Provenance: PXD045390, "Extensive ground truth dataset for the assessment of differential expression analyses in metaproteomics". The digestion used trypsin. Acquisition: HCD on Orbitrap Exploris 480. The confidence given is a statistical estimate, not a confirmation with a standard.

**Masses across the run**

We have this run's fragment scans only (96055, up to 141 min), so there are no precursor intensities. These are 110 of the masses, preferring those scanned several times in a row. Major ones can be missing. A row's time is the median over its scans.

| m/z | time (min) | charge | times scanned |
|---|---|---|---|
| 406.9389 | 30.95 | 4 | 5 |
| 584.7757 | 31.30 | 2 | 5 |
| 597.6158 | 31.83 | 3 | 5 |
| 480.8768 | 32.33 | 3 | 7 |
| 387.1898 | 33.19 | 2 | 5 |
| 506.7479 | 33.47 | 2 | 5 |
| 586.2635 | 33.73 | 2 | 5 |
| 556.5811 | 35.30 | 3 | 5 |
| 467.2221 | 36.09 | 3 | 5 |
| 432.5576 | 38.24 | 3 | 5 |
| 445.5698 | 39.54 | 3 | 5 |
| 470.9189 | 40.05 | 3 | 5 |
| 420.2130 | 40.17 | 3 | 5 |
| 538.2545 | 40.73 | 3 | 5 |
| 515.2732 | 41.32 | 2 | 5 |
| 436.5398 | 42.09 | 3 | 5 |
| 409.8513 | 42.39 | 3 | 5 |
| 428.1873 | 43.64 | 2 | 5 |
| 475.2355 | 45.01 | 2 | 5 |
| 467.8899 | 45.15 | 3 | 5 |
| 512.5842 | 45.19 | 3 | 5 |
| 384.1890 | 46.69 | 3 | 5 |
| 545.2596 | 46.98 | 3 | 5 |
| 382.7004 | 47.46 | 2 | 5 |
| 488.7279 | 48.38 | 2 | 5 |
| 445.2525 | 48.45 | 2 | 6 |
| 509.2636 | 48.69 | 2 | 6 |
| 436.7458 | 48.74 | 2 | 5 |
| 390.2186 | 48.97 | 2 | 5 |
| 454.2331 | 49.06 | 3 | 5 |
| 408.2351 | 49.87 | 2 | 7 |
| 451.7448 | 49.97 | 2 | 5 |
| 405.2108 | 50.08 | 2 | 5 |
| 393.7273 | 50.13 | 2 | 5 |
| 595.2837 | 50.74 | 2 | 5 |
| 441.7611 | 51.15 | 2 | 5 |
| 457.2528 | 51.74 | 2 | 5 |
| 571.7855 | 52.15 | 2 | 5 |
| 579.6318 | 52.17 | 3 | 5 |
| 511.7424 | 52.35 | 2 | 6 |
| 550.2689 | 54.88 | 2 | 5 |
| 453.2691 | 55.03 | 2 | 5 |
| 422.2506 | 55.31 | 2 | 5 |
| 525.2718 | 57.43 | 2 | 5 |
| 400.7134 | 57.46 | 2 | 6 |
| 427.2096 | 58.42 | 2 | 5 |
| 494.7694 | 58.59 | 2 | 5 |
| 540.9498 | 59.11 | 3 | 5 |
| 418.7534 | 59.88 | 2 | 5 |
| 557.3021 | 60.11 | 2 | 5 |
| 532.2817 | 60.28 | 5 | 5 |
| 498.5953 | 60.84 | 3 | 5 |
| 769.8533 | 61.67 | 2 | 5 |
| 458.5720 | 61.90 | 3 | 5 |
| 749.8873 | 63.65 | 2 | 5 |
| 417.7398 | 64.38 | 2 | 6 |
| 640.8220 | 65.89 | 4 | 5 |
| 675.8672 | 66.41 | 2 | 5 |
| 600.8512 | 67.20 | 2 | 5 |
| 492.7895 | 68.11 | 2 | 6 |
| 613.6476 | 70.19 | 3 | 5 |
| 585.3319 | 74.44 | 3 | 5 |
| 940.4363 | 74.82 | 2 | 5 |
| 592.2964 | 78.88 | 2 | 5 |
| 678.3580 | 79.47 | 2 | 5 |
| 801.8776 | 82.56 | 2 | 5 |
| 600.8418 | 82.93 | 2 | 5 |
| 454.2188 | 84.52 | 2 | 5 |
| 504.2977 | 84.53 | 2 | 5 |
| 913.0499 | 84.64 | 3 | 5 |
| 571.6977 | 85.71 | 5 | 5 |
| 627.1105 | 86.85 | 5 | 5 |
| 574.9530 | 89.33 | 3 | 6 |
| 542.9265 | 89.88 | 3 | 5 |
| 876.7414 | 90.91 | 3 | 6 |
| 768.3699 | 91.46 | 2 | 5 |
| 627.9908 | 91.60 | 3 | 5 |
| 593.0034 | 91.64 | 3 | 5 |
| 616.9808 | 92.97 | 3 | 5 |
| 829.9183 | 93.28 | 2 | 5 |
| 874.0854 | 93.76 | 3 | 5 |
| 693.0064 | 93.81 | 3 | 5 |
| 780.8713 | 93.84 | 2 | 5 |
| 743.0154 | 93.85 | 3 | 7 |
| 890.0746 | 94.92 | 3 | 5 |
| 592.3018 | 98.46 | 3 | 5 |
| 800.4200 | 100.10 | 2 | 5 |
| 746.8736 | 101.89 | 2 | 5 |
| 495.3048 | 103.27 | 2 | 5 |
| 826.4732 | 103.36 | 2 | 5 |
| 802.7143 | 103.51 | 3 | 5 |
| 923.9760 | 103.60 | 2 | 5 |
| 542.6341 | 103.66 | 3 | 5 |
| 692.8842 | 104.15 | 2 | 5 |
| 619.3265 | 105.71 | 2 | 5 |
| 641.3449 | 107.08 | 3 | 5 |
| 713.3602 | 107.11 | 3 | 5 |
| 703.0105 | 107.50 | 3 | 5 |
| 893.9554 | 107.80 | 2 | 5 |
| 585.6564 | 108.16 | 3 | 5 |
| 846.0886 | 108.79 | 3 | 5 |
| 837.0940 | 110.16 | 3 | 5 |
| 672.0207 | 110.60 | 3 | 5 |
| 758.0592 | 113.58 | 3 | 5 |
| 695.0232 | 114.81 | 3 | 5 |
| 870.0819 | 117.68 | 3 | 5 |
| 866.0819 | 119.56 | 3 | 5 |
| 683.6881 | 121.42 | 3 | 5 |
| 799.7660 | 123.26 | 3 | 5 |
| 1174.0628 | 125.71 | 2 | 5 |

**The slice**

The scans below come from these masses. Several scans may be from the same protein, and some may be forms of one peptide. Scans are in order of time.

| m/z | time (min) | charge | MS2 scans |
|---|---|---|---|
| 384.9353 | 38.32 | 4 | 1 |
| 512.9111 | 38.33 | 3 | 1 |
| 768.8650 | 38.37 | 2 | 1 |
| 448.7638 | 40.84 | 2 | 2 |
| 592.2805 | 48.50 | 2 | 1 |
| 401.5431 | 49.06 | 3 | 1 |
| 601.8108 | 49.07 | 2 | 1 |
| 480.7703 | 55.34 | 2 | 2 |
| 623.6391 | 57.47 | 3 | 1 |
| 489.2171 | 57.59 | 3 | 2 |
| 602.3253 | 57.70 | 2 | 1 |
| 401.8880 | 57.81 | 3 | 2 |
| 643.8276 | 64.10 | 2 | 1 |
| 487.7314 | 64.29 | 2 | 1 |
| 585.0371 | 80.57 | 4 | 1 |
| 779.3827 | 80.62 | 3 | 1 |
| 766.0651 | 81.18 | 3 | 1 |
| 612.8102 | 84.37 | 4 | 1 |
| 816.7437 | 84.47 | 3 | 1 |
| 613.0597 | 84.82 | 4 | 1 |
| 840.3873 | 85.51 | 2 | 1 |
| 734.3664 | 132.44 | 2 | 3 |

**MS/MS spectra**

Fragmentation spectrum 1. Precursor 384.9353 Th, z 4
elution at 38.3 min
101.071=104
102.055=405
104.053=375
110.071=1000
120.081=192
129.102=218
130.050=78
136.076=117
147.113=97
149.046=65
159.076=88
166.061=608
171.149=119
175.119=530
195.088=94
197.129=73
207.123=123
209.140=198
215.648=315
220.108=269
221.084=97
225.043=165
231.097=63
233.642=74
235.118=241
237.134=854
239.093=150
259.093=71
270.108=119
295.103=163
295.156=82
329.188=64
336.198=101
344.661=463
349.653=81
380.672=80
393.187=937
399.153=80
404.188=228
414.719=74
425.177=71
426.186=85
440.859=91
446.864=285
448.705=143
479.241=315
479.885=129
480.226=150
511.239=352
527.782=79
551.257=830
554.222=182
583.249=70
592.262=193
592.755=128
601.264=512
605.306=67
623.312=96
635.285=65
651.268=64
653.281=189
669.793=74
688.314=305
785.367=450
Assignment: VVHGTEEPHFNDR
Assignment confidence: 0.99
Source protein: Peptidase (RL1295, Q1MJR9, Rhizobium johnstonii)
Marked peaks: 175.119 y1, 404.188 y3, 551.257 y4, 688.314 y5, 344.661 y5++, 785.367 y6, 393.187 y6++, 601.264 y10++, 669.793 y11++, 446.864 y11+++, 479.885 y12+++, 623.312 b6, 448.705 y7-H2O++, 592.262 y10-H2O++, 592.755 y10-NH3++, 605.306 b6-H2O, 171.149 a2, 159.076 GT internal, 195.088 HG internal, 207.123 PH-CO internal, 209.140 VH-CO internal, 231.097 TE internal, 235.118 PH internal, 237.134 VH internal, 259.093 EE internal, 425.177 HGTE internal, 102.055 imm. E, 110.071 imm. H, 120.081 imm. F

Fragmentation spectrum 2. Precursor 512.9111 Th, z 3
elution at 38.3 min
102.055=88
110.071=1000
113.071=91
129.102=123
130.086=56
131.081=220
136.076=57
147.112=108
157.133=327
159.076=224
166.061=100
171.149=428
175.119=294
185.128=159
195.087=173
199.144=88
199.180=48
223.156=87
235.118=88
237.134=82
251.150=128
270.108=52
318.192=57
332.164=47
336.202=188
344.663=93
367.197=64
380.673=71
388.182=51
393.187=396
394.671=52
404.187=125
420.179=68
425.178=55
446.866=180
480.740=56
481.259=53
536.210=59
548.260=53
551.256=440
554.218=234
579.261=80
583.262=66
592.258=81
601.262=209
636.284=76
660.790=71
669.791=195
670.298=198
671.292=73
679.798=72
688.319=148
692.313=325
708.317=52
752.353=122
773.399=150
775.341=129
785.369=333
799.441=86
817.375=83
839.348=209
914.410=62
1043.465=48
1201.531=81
Same neutral mass as scan 1, in a different charge state and at about the same time. Shared peaks include scan 1's y4, y5, y5++, y6, y6++, y10++, y11++ and y11+++.
Assignment: VVHGTEEPHFNDR
Assignment confidence: 0.99
Source protein: Peptidase (RL1295, Q1MJR9, Rhizobium johnstonii)
Marked peaks: 175.119 y1, 404.187 y3, 551.256 y4, 688.319 y5, 344.663 y5++, 785.369 y6, 393.187 y6++, 914.410 y7, 1043.465 y8, 1201.531 y10, 601.262 y10++, 669.791 y11++, 446.866 y11+++, 199.144 b2, 336.202 b3, 752.353 b7, 670.298 y5-H2O, 671.292 y5-NH3, 592.258 y10-H2O++, 660.790 y11-H2O++, 318.192 b3-H2O, 171.149 a2, 131.081 GT-CO internal, 159.076 GT internal, 195.087 HG internal, 235.118 PH internal, 237.134 VH internal, 425.178 HGTE internal, 102.055 imm. E, 110.071 imm. H
Likely also present: ALM[+15.9949]GSNMQR (2+, m/z 512.24): 185.128 b2, 332.164 b3, 548.260 y4, 692.313 y6, 839.348 y7

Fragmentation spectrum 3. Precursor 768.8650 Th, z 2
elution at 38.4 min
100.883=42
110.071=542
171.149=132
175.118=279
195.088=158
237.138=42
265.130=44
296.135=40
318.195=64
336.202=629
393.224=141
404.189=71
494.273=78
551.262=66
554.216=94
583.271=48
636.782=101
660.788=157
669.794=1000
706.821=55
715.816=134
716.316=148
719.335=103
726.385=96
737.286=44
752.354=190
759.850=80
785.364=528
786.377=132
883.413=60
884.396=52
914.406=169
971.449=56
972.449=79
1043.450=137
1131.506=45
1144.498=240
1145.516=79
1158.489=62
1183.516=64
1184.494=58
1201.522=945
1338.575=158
Same neutral mass as scan 1, at another charge and at about the same time. The peaks in common include that scan's y1, y3, y4, y6 and y11++.
Assignment: VVHGTEEPHFNDR
Assignment confidence: 0.99
Source protein: Peptidase (RL1295, Q1MJR9, Rhizobium johnstonii)
Marked peaks: 175.118 y1, 404.189 y3, 551.262 y4, 785.364 y6, 914.406 y7, 1043.450 y8, 1144.498 y9, 1201.522 y10, 1338.575 y11, 669.794 y11++, 719.335 y12++, 336.202 b3, 393.224 b4, 494.273 b5, 752.354 b7, 1183.516 y10-H2O, 1184.494 y10-NH3, 660.788 y11-H2O++, 318.195 b3-H2O, 171.149 a2, 759.850 prec-H2O++, 195.088 HG internal, 296.135 HGT internal, 110.071 imm. H

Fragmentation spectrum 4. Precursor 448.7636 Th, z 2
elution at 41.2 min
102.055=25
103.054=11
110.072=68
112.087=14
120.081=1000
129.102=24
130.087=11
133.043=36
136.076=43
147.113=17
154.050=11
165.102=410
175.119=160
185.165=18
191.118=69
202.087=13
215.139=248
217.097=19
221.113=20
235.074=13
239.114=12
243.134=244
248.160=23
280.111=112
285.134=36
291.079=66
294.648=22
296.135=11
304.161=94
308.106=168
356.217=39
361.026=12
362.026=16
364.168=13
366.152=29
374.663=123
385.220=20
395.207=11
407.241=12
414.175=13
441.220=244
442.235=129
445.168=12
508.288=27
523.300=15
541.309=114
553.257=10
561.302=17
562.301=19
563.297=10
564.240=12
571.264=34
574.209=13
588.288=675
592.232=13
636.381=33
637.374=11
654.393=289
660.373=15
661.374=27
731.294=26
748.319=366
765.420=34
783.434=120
Assignment: LELVGHTK
Assignment confidence: 0.99
Source protein: UDP-N-acetylmuramoyl-L-alanyl-D-glutamate--2,6-diaminopimelate ligase (murE, Q1ME28, Rhizobium johnstonii)
Marked peaks: 147.113 y1, 248.160 y2, 385.220 y3, 442.235 y4, 541.309 y5, 654.393 y6, 783.434 y7, 243.134 b2, 356.217 b3, 129.102 y1-H2O, 130.087 y1-NH3, 523.300 y5-H2O, 636.381 y6-H2O, 637.374 y6-NH3, 765.420 y7-H2O, 215.139 a2, 296.135 GHT internal, 407.241 LVGH internal, 102.055 imm. E, 110.072 imm. H

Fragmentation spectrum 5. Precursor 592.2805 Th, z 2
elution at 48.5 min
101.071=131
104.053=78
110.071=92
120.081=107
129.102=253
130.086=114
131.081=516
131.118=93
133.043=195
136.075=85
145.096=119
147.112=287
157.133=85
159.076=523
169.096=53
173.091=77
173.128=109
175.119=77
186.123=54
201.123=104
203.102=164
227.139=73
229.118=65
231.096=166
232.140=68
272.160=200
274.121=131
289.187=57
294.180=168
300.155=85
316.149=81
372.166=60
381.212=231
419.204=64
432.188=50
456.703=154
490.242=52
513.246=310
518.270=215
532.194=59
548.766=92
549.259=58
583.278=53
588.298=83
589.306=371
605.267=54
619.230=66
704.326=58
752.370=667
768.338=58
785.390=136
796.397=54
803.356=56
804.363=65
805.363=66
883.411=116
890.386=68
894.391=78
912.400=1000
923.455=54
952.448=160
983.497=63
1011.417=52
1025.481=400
Assignment: SALC[+57.0215]YAHSFK
Assignment confidence: 0.99
Source protein: Peptidase (RL1295, Q1MJR9, Rhizobium johnstonii)
Marked peaks: 147.112 y1, 294.180 y2, 381.212 y3, 518.270 y4, 589.306 y5, 752.370 y6, 912.400 y7, 456.703 y7++, 1025.481 y8, 513.246 y8++, 548.766 y9++, 159.076 b2, 272.160 b3, 432.188 b4, 890.386 b8, 129.102 y1-H2O, 130.086 y1-NH3, 894.391 y7-H2O, 131.081 a2, 583.278 prec-H2O++, 274.121 LC[+57.0215] internal, 372.166 YAH internal, 532.194 C[+57.0215]YAH internal, 110.071 imm. H, 120.081 imm. F, 133.043 imm. C(cam), 136.075 imm. Y

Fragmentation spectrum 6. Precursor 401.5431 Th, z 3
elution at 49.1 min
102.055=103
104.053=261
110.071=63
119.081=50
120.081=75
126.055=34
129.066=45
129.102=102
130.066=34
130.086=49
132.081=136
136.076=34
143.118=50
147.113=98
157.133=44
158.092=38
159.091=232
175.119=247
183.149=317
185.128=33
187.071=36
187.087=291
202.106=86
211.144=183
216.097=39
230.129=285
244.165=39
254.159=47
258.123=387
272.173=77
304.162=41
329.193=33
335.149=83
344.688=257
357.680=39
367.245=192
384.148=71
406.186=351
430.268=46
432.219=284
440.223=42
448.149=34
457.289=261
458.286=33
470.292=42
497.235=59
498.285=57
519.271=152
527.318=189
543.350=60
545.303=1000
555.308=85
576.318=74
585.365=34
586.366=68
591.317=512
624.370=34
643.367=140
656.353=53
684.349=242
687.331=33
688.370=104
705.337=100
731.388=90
Assignment: RPIMGEIAC[+57.0215]R
Assignment confidence: 0.99
Source protein: UDP-N-acetylmuramoyl-L-alanyl-D-glutamate--2,6-diaminopimelate ligase (murE, Q1ME28, Rhizobium johnstonii)
Marked peaks: 175.119 y1, 335.149 y2, 406.186 y3, 519.271 y4, 705.337 y6, 254.159 b2, 367.245 b3, 498.285 b4, 555.308 b5, 684.349 b6, 158.092 y1-NH3, 687.331 y6-H2O, 470.292 a4, 656.353 a6, 102.055 imm. E, 104.053 imm. M

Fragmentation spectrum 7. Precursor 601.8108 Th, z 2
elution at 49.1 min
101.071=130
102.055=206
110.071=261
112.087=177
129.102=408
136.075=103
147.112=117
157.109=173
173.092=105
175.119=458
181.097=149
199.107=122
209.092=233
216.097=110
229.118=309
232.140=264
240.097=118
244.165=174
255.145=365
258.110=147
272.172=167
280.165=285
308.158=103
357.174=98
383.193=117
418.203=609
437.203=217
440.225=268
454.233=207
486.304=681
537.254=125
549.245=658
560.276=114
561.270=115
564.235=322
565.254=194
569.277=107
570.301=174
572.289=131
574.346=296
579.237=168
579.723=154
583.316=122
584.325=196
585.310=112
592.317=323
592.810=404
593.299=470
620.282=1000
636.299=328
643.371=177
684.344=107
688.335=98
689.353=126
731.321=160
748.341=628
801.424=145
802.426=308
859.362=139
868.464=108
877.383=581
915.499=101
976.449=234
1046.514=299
Assignment: RPIMGEIAC[+57.0215]R
Assignment confidence: 0.90
Source protein: UDP-N-acetylmuramoyl-L-alanyl-D-glutamate--2,6-diaminopimelate ligase (murE, Q1ME28, Rhizobium johnstonii)
Marked peaks: 175.119 y1, 1046.514 y9, 684.344 b6, 868.464 b8, 157.109 y1-H2O, 592.810 prec-H2O++, 593.299 prec-NH3++, 102.055 imm. E, 112.087 imm. R-NH3
Likely also present: EPVEQAMGEGR (2+, m/z 601.78): 232.140 y2, 418.203 y4, 549.245 y5, 620.282 y6, 748.341 y7, 877.383 y8, 976.449 y9

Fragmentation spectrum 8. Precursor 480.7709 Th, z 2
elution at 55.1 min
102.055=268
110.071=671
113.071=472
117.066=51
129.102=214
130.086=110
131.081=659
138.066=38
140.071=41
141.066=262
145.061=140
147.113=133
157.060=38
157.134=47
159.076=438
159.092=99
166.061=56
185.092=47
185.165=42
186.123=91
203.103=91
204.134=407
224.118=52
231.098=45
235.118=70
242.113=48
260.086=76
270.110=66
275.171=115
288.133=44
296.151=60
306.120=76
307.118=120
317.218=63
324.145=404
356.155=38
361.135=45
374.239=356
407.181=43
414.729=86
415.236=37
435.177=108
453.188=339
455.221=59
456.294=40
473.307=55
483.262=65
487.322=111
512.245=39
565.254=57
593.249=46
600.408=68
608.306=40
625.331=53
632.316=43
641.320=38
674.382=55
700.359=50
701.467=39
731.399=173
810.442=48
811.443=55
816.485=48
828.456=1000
Assignment: SGDTLIVAGK
Assignment confidence: 0.99
Source protein: UDP-N-acetylmuramoyl-L-alanyl-D-glutamate--2,6-diaminopimelate ligase (murE, Q1ME28, Rhizobium johnstonii)
Marked peaks: 147.113 y1, 204.134 y2, 275.171 y3, 374.239 y4, 487.322 y5, 600.408 y6, 816.485 y8, 145.061 b2, 260.086 b3, 361.135 b4, 129.102 y1-H2O, 130.086 y1-NH3, 186.123 y2-H2O, 117.066 a2
Likely also present: GTEWHPGSNVGLGK (3+, m/z 480.24): 159.076 b2, 317.218 y3, 473.307 y5, 674.382 y7, 731.399 y8, 828.456 y9

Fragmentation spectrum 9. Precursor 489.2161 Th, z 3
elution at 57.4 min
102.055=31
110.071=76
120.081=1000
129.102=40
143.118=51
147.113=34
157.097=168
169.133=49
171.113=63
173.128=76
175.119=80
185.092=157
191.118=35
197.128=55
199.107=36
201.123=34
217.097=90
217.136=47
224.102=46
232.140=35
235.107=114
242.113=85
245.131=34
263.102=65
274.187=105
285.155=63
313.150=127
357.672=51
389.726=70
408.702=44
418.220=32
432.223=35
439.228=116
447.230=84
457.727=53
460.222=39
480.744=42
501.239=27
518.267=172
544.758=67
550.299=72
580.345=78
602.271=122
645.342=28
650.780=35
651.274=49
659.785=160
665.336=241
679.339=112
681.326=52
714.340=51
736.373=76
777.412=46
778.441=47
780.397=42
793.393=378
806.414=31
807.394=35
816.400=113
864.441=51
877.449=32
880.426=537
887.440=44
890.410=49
Assignment: FDDSNAHEFEVR
Assignment confidence: 0.99
Source protein: Peptidase (RL1295, Q1MJR9, Rhizobium johnstonii)
Marked peaks: 175.119 y1, 274.187 y2, 550.299 y4, 679.339 y5, 816.400 y6, 408.702 y6++, 887.440 y7, 501.239 y8++, 544.758 y9++, 602.271 y10++, 659.785 y11++, 263.102 b2, 650.780 y11-H2O++, 651.274 y11-NH3++, 235.107 a2, 102.055 imm. E, 110.071 imm. H, 120.081 imm. F

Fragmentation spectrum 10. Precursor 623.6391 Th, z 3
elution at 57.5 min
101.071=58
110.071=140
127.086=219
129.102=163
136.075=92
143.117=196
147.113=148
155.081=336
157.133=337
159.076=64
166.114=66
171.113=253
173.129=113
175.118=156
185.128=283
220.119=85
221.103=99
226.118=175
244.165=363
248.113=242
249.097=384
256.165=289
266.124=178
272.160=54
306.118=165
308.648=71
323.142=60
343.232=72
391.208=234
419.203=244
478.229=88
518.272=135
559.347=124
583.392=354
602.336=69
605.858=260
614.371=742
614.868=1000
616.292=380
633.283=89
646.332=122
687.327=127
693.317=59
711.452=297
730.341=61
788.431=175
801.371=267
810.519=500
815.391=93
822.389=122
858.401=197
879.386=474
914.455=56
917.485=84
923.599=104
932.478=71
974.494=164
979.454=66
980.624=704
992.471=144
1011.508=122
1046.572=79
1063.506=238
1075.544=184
Assignment: GPAPDKYEPLNAPADADK
Assignment confidence: 0.90
Source protein: Peptidase (RL1295, Q1MJR9, Rhizobium johnstonii)
Marked peaks: 147.113 y1, 616.292 y6, 308.648 y6++, 687.327 y7, 801.371 y8, 914.455 y9, 1011.508 y10, 822.389 y15++, 155.081 b2, 226.118 b3, 858.401 b8, 478.229 b9++, 129.102 y1-H2O, 127.086 a2, 136.075 imm. Y
Likely also present: VATGESVC[+57.0215]VVPK (2+, m/z 623.33): 171.113 b2, 244.165 y2, 272.160 b3, 343.232 y3, 788.431 y7, 974.494 y9, 1075.544 y10

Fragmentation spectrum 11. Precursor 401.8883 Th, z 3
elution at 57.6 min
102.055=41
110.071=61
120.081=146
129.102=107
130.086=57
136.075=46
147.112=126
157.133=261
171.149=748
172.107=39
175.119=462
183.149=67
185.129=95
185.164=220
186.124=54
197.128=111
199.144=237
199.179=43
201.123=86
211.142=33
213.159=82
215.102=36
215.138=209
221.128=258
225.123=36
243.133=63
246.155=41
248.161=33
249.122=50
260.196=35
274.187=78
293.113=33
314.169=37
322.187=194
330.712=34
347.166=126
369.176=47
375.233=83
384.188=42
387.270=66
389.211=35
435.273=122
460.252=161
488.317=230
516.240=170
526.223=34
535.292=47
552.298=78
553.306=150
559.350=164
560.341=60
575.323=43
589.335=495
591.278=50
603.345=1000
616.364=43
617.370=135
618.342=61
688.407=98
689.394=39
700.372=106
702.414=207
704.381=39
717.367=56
Assignment: LAHLPGVDPER
Assignment confidence: 0.95
Source protein: Peptidase (RL1295, Q1MJR9, Rhizobium johnstonii)
Marked peaks: 175.119 y1, 516.240 y4, 185.129 b2, 322.187 b3, 435.273 b4, 589.335 b6, 688.407 b7, 384.188 y3-NH3, 157.133 a2, 369.176 PGVD internal, 102.055 imm. E, 110.071 imm. H

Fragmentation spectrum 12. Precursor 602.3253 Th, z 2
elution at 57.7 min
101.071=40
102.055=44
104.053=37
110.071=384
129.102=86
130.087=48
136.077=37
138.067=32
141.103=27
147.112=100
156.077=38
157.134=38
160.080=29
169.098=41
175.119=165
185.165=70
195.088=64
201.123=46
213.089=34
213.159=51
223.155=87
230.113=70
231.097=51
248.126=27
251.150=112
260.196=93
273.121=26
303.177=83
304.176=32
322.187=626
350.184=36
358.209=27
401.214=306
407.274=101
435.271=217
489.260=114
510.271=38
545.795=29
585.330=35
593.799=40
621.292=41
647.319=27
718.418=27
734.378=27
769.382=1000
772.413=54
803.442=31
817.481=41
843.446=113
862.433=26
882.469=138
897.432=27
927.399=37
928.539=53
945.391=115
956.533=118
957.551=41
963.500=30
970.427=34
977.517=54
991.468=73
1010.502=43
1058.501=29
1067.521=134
The same neutral mass as scan 11, in a different charge state and at about the same time. Shared peaks include that scan's b3, b4 and y1.
Assignment: LAHLPGVDPER
Assignment confidence: 0.99
Source protein: Peptidase (RL1295, Q1MJR9, Rhizobium johnstonii)
Marked peaks: 175.119 y1, 401.214 y3, 769.382 y7, 882.469 y8, 510.271 y9++, 322.187 b3, 435.271 b4, 803.442 b8, 304.176 b3-H2O, 157.134 a2, 407.274 a4, 213.089 DP internal, 223.155 HL-CO internal, 251.150 HL internal, 102.055 imm. E, 110.071 imm. H

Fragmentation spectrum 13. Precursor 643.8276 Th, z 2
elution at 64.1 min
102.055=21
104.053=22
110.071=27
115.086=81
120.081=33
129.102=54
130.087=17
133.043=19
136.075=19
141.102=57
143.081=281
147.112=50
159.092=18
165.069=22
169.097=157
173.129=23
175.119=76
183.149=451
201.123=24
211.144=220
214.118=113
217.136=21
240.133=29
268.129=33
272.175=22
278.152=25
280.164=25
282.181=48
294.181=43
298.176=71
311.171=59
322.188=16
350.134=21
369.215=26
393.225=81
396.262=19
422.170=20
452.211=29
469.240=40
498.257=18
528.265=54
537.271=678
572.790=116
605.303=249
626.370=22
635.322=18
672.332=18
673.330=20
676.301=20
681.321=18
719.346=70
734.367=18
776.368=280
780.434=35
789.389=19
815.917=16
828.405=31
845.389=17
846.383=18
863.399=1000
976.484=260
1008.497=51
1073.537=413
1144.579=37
Assignment: AAAPISGNPDAFR
Assignment confidence: 0.99
Source protein: Peptidase (RL1295, Q1MJR9, Rhizobium johnstonii)
Marked peaks: 175.119 y1, 322.188 y2, 393.225 y3, 605.303 y5, 719.346 y6, 776.368 y7, 863.399 y8, 976.484 y9, 1073.537 y10, 537.271 y10++, 1144.579 y11, 572.790 y11++, 143.081 b2, 214.118 b3, 311.171 b4, 845.389 y8-H2O, 528.265 y10-H2O++, 115.086 a2, 141.102 AP-CO internal, 169.097 AP internal, 173.129 IS-CO internal, 183.149 PI-CO internal, 201.123 IS internal, 211.144 PI internal, 240.133 AAP internal, 280.164 PIS-H2O internal, 282.181 API internal, 298.176 PIS internal, 369.215 APIS internal, 469.240 PISGN internal, 120.081 imm. F

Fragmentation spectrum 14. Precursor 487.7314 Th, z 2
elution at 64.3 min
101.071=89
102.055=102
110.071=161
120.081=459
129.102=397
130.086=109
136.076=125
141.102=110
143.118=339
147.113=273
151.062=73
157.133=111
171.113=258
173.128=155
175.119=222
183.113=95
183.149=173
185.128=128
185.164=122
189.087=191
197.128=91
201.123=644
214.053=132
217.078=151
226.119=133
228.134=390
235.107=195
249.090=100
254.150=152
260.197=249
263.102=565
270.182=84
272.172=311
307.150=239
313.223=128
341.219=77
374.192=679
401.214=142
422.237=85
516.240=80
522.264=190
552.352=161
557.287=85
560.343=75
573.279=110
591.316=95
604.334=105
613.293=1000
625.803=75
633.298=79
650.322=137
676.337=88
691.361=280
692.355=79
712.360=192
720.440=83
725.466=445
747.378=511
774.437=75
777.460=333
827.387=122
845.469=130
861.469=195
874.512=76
Assignment: FDVPDEPR
Assignment confidence: 0.99
Source protein: Peptidase (RL1295, Q1MJR9, Rhizobium johnstonii)
Marked peaks: 175.119 y1, 272.172 y2, 401.214 y3, 516.240 y4, 613.293 y5, 307.150 y5++, 712.360 y6, 827.387 y7, 263.102 b2, 235.107 a2, 102.055 imm. E, 120.081 imm. F

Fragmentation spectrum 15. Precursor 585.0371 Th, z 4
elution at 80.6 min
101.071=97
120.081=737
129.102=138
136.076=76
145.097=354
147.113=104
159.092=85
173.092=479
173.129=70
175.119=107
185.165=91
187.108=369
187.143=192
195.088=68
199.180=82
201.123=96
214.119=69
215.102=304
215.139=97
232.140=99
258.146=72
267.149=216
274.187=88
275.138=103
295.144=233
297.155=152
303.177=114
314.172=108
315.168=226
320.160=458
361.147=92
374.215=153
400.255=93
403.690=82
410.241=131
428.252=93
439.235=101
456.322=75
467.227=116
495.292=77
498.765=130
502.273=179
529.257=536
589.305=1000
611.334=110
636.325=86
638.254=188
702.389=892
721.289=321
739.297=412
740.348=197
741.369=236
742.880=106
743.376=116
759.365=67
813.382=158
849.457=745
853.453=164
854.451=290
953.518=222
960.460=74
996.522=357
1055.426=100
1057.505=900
Assignment: GHEEGQTIGGVTLPFSDHAEVR as its M+1 isotope
Assignment confidence: 0.99
Source protein: UDP-N-acetylmuramoyl-L-alanyl-D-glutamate--2,6-diaminopimelate ligase (murE, Q1ME28, Rhizobium johnstonii)
Marked peaks: 175.119 y1, 274.187 y2, 611.334 y5, 813.382 y7, 960.460 y8, 1057.505 y9, 529.257 y9++, 636.325 y11++, 742.880 y14++, 195.088 b2, 638.254 b6, 739.297 b7, 721.289 b7-H2O, 361.147 b7-H2O++, 214.119 GGV internal, 258.146 GVT internal, 315.168 GGVT internal, 101.071 imm. Q, 120.081 imm. F, 743.376 y14++ isotope

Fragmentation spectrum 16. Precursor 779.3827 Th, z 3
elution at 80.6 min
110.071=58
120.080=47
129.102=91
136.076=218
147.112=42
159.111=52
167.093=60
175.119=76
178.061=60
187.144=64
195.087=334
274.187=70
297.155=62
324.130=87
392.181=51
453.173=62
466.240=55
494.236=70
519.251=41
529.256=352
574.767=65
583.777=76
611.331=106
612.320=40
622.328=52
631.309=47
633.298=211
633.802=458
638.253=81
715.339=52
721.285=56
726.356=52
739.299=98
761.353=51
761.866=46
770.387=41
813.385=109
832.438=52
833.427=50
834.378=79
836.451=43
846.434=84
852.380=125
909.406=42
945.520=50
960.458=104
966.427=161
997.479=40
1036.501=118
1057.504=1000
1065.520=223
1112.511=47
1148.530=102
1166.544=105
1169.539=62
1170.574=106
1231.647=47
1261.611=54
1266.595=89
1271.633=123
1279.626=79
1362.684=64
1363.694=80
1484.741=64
Assignment: GHEEGQTIGGVTLPFSDHAEVR
Assignment confidence: 0.99
Source protein: UDP-N-acetylmuramoyl-L-alanyl-D-glutamate--2,6-diaminopimelate ligase (murE, Q1ME28, Rhizobium johnstonii)
Marked peaks: 175.119 y1, 274.187 y2, 611.331 y5, 726.356 y6, 813.385 y7, 960.458 y8, 1057.504 y9, 529.256 y9++, 1271.633 y11, 1484.741 y14, 195.087 b2, 324.130 b3, 453.173 b4, 638.253 b6, 739.299 b7, 852.380 b8, 909.406 b9, 966.427 b10, 1166.544 b12, 583.777 b12++, 1279.626 b13, 721.285 b7-H2O, 834.378 b8-H2O, 1148.530 b12-H2O, 574.767 b12-H2O++, 1261.611 b13-H2O, 631.309 b13-H2O++, 167.093 a2, 110.071 imm. H, 120.080 imm. F

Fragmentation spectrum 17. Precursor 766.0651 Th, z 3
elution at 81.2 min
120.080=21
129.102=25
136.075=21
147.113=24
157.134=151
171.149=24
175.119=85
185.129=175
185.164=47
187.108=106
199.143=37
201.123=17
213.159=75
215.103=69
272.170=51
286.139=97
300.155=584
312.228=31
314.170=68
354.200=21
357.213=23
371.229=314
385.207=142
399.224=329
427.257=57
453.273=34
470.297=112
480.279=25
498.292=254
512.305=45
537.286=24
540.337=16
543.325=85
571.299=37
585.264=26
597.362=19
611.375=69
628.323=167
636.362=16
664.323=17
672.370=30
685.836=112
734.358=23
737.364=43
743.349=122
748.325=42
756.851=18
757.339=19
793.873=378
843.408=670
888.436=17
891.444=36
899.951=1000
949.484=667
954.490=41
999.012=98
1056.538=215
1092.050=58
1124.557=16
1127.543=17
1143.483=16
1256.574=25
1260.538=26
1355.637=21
Assignment: LADVVIVTDDNPRSEEPASIR
Assignment confidence: 0.99
Source protein: UDP-N-acetylmuramoyl-L-alanyl-D-glutamate--2,6-diaminopimelate ligase (murE, Q1ME28, Rhizobium johnstonii)
Marked peaks: 175.119 y1, 543.325 y5, 672.370 y6, 888.436 y8, 571.299 y10++, 628.323 y11++, 685.836 y12++, 743.349 y13++, 793.873 y14++, 843.408 y15++, 899.951 y16++, 949.484 y17++, 999.012 y18++, 1056.538 y19++, 1092.050 y20++, 185.129 b2, 300.155 b3, 399.224 b4, 498.292 b5, 611.375 b6, 891.444 y16-NH3++, 480.279 b5-H2O, 157.134 a2, 371.229 a4, 470.297 a5, 171.149 VV-CO internal, 185.164 VI-CO internal, 187.108 DV-CO internal, 199.143 VV internal, 201.123 VT internal, 213.159 VI internal, 215.103 DV internal, 286.139 ADV internal, 312.228 VVI internal, 314.170 DVV internal, 385.207 ADVV internal, 427.257 DVVI internal

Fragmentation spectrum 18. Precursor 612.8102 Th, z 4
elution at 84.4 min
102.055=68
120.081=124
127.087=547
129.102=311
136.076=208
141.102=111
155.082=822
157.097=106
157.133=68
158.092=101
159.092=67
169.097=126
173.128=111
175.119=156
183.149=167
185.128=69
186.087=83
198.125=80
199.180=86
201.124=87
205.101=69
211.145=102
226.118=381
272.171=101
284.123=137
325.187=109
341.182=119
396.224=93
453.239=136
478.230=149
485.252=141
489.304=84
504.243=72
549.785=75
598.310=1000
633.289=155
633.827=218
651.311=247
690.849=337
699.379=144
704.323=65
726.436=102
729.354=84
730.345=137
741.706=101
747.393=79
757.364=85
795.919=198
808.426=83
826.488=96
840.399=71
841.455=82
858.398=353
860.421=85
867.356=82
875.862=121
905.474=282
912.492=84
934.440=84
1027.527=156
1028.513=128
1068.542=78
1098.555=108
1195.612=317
Against scan 10, the neutral mass is about 579.32 Da heavier. Recurring here: scan 10's b2, b3, b8 and b9++. Moved by the same mass, divided by the ion's charge: that scan's y1 to 726.436 (y5 here), y6 to 1195.612 (y10 here), y6++ to 598.310 (y10++ here).
Assignment: GPAPDKYEPLNAPADADKIFYR
Assignment confidence: 0.99
Source protein: Peptidase (RL1295, Q1MJR9, Rhizobium johnstonii)
Marked peaks: 175.119 y1, 485.252 y3, 726.436 y5, 841.455 y6, 912.492 y7, 1027.527 y8, 1098.555 y9, 549.785 y9++, 1195.612 y10, 598.310 y10++, 633.827 y11++, 690.849 y12++, 747.393 y13++, 795.919 y14++, 741.706 y19+++, 155.082 b2, 226.118 b3, 729.354 b7, 858.398 b8, 478.230 b9++, 1068.542 b10, 158.092 y1-NH3, 840.399 b8-H2O, 127.087 a2, 198.125 a3, 141.102 PA-CO internal, 169.097 PA internal, 183.149 PL-CO internal, 186.087 NA internal, 211.145 PL internal, 284.123 APD internal, 325.187 PLN internal, 341.182 PDK internal, 396.224 PLNA internal, 504.243 PDKY internal, 633.289 PDKYE internal, 730.345 PDKYEP internal, 102.055 imm. E, 120.081 imm. F, 136.076 imm. Y
Likely also present: HVVEDAPWPYGLEAGAK (3+, m/z 613.64): 651.311 b6, 808.426 y8, 905.474 y9, 934.440 b8

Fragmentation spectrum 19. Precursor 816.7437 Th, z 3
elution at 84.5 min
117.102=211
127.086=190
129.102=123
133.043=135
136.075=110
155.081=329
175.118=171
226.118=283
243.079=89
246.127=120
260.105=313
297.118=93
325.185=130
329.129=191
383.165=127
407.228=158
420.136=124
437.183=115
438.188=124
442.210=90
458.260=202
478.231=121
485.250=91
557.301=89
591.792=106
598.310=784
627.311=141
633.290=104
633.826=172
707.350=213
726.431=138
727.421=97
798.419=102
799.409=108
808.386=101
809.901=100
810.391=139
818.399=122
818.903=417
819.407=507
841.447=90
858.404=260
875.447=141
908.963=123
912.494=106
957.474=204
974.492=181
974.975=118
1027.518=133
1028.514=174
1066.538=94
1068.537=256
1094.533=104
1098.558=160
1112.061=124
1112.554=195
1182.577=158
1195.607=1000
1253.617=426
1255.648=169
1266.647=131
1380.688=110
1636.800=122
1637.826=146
Same neutral mass as scan 18, at another charge and at about the same time. Recurring here: scan 18's y5, y6, y7, y8, y9, y10, y10++ and y11++.
Assignment: GPAPDKYEPLNAPADADKIFYR
Assignment confidence: 0.99
Source protein: Peptidase (RL1295, Q1MJR9, Rhizobium johnstonii)
Marked peaks: 175.118 y1, 485.250 y3, 726.431 y5, 841.447 y6, 912.494 y7, 1027.518 y8, 1098.558 y9, 1195.607 y10, 598.310 y10++, 1266.647 y11, 633.826 y11++, 1380.688 y12, 1112.061 y19++, 155.081 b2, 226.118 b3, 858.404 b8, 478.231 b9++, 1068.537 b10, 1182.577 b11, 591.792 b11++, 1253.617 b12, 627.311 b12++, 127.086 a2, 325.185 PLN internal, 633.290 PDKYE internal, 136.075 imm. Y, 1112.554 y19++ isotope

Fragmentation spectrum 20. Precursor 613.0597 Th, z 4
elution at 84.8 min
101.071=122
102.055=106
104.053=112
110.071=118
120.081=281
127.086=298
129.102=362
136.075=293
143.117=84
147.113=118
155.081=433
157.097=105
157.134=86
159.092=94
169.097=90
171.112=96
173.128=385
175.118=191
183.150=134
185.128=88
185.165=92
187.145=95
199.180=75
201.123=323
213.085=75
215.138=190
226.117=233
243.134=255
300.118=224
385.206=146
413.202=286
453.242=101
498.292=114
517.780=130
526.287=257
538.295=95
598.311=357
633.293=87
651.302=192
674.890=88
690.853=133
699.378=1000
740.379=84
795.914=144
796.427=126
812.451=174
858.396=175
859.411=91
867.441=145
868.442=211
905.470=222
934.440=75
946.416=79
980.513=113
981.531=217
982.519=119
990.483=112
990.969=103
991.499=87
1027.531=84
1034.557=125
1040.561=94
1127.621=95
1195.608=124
Assignment: GPAPDKYEPLNAPADADKIFYR as its M+1 isotope
Assignment confidence: 0.90
Source protein: Peptidase (RL1295, Q1MJR9, Rhizobium johnstonii)
Marked peaks: 175.118 y1, 1027.531 y8, 1195.608 y10, 598.311 y10++, 690.853 y12++, 795.914 y14++, 155.081 b2, 226.117 b3, 858.396 b8, 127.086 a2, 102.055 imm. E, 120.081 imm. F, 136.075 imm. Y

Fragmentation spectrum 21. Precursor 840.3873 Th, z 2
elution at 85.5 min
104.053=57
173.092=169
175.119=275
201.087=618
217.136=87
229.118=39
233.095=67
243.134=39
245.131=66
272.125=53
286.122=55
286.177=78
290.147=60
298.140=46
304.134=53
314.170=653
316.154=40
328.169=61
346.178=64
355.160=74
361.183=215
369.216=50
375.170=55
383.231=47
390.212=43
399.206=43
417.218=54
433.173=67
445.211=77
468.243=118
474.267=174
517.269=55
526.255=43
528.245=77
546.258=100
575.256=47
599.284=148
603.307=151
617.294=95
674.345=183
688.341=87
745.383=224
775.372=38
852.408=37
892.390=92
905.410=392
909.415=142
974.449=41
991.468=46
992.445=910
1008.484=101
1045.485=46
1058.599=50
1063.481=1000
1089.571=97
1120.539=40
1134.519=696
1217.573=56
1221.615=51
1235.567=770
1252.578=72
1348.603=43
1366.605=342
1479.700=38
Assignment: AEIMTAASC[+57.0215]AAEIADR
Assignment confidence: 0.99
Source protein: UDP-N-acetylmuramoyl-L-alanyl-D-glutamate--2,6-diaminopimelate ligase (murE, Q1ME28, Rhizobium johnstonii)
Marked peaks: 175.119 y1, 290.147 y2, 361.183 y3, 474.267 y4, 603.307 y5, 674.345 y6, 745.383 y7, 905.410 y8, 992.445 y9, 1063.481 y10, 1134.519 y11, 1235.567 y12, 1366.605 y13, 1479.700 y14, 201.087 b2, 314.170 b3, 445.211 b4, 546.258 b5, 617.294 b6, 1348.603 y13-H2O, 528.245 b5-H2O, 599.284 b6-H2O, 173.092 a2, 286.177 a3, 417.218 a4, 217.136 IM-CO internal, 233.095 MT internal, 243.134 EI internal, 245.131 IM internal, 272.125 AAE internal, 286.122 MTA-H2O internal, 304.134 MTA internal, 328.169 IMT-H2O internal, 346.178 IMT internal, 375.170 MTAA internal, 104.053 imm. M

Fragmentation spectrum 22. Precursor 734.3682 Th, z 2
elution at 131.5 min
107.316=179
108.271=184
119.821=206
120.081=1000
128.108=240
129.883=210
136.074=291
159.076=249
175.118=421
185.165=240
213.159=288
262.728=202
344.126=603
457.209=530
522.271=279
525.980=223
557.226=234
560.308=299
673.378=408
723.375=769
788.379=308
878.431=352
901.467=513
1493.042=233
Assignment: unidentified

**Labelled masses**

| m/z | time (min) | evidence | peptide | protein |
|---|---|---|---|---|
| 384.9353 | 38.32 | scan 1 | VVHGTEEPHFNDR | Peptidase (Q1MJR9) |
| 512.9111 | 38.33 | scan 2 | VVHGTEEPHFNDR | Peptidase (Q1MJR9) |
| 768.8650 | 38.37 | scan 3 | VVHGTEEPHFNDR | Peptidase (Q1MJR9) |
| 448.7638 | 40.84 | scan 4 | LELVGHTK | murE |
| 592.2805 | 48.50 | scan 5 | SALC[+57.0215]YAHSFK | Peptidase (Q1MJR9) |
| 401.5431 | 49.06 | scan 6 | RPIMGEIAC[+57.0215]R | murE |
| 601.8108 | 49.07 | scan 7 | RPIMGEIAC[+57.0215]R | murE |
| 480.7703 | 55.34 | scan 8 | SGDTLIVAGK | murE |
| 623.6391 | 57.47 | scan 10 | GPAPDKYEPLNAPADADK | Peptidase (Q1MJR9) |
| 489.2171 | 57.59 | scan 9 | FDDSNAHEFEVR | Peptidase (Q1MJR9) |
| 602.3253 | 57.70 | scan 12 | LAHLPGVDPER | Peptidase (Q1MJR9) |
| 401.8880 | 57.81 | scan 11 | LAHLPGVDPER | Peptidase (Q1MJR9) |
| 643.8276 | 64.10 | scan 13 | AAAPISGNPDAFR | Peptidase (Q1MJR9) |
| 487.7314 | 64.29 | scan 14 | FDVPDEPR | Peptidase (Q1MJR9) |
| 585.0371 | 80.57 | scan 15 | GHEEGQTIGGVTLPFSDHAEVR as its M+1 isotope | murE |
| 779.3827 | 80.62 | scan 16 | GHEEGQTIGGVTLPFSDHAEVR | murE |
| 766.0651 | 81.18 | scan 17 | LADVVIVTDDNPRSEEPASIR | murE |
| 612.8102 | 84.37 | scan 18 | GPAPDKYEPLNAPADADKIFYR | Peptidase (Q1MJR9) |
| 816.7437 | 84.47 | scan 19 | GPAPDKYEPLNAPADADKIFYR | Peptidase (Q1MJR9) |
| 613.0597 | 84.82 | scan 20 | GPAPDKYEPLNAPADADKIFYR as its M+1 isotope | Peptidase (Q1MJR9) |
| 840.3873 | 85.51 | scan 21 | AEIMTAASC[+57.0215]AAEIADR | murE |
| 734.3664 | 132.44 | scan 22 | unassigned | - |

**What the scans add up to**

- Scans 1, 2, 3, 5, 9, 10, 11, 12, 13, 14, 18, 19 and 20: 8 peptides of Peptidase (RL1295, Q1MJR9, Rhizobium johnstonii). These scans cover residues 73-80, 101-122, 206-216, 241-253, 264-285 and 290-302 of its 346 residues.
- Scans 4, 6, 7, 8, 15, 16, 17 and 21: 6 peptides of UDP-N-acetylmuramoyl-L-alanyl-D-glutamate--2,6-diaminopimelate ligase (murE, Q1ME28, Rhizobium johnstonii). These scans cover residues 338-345, 391-437 and 450-481 of its 489 residues.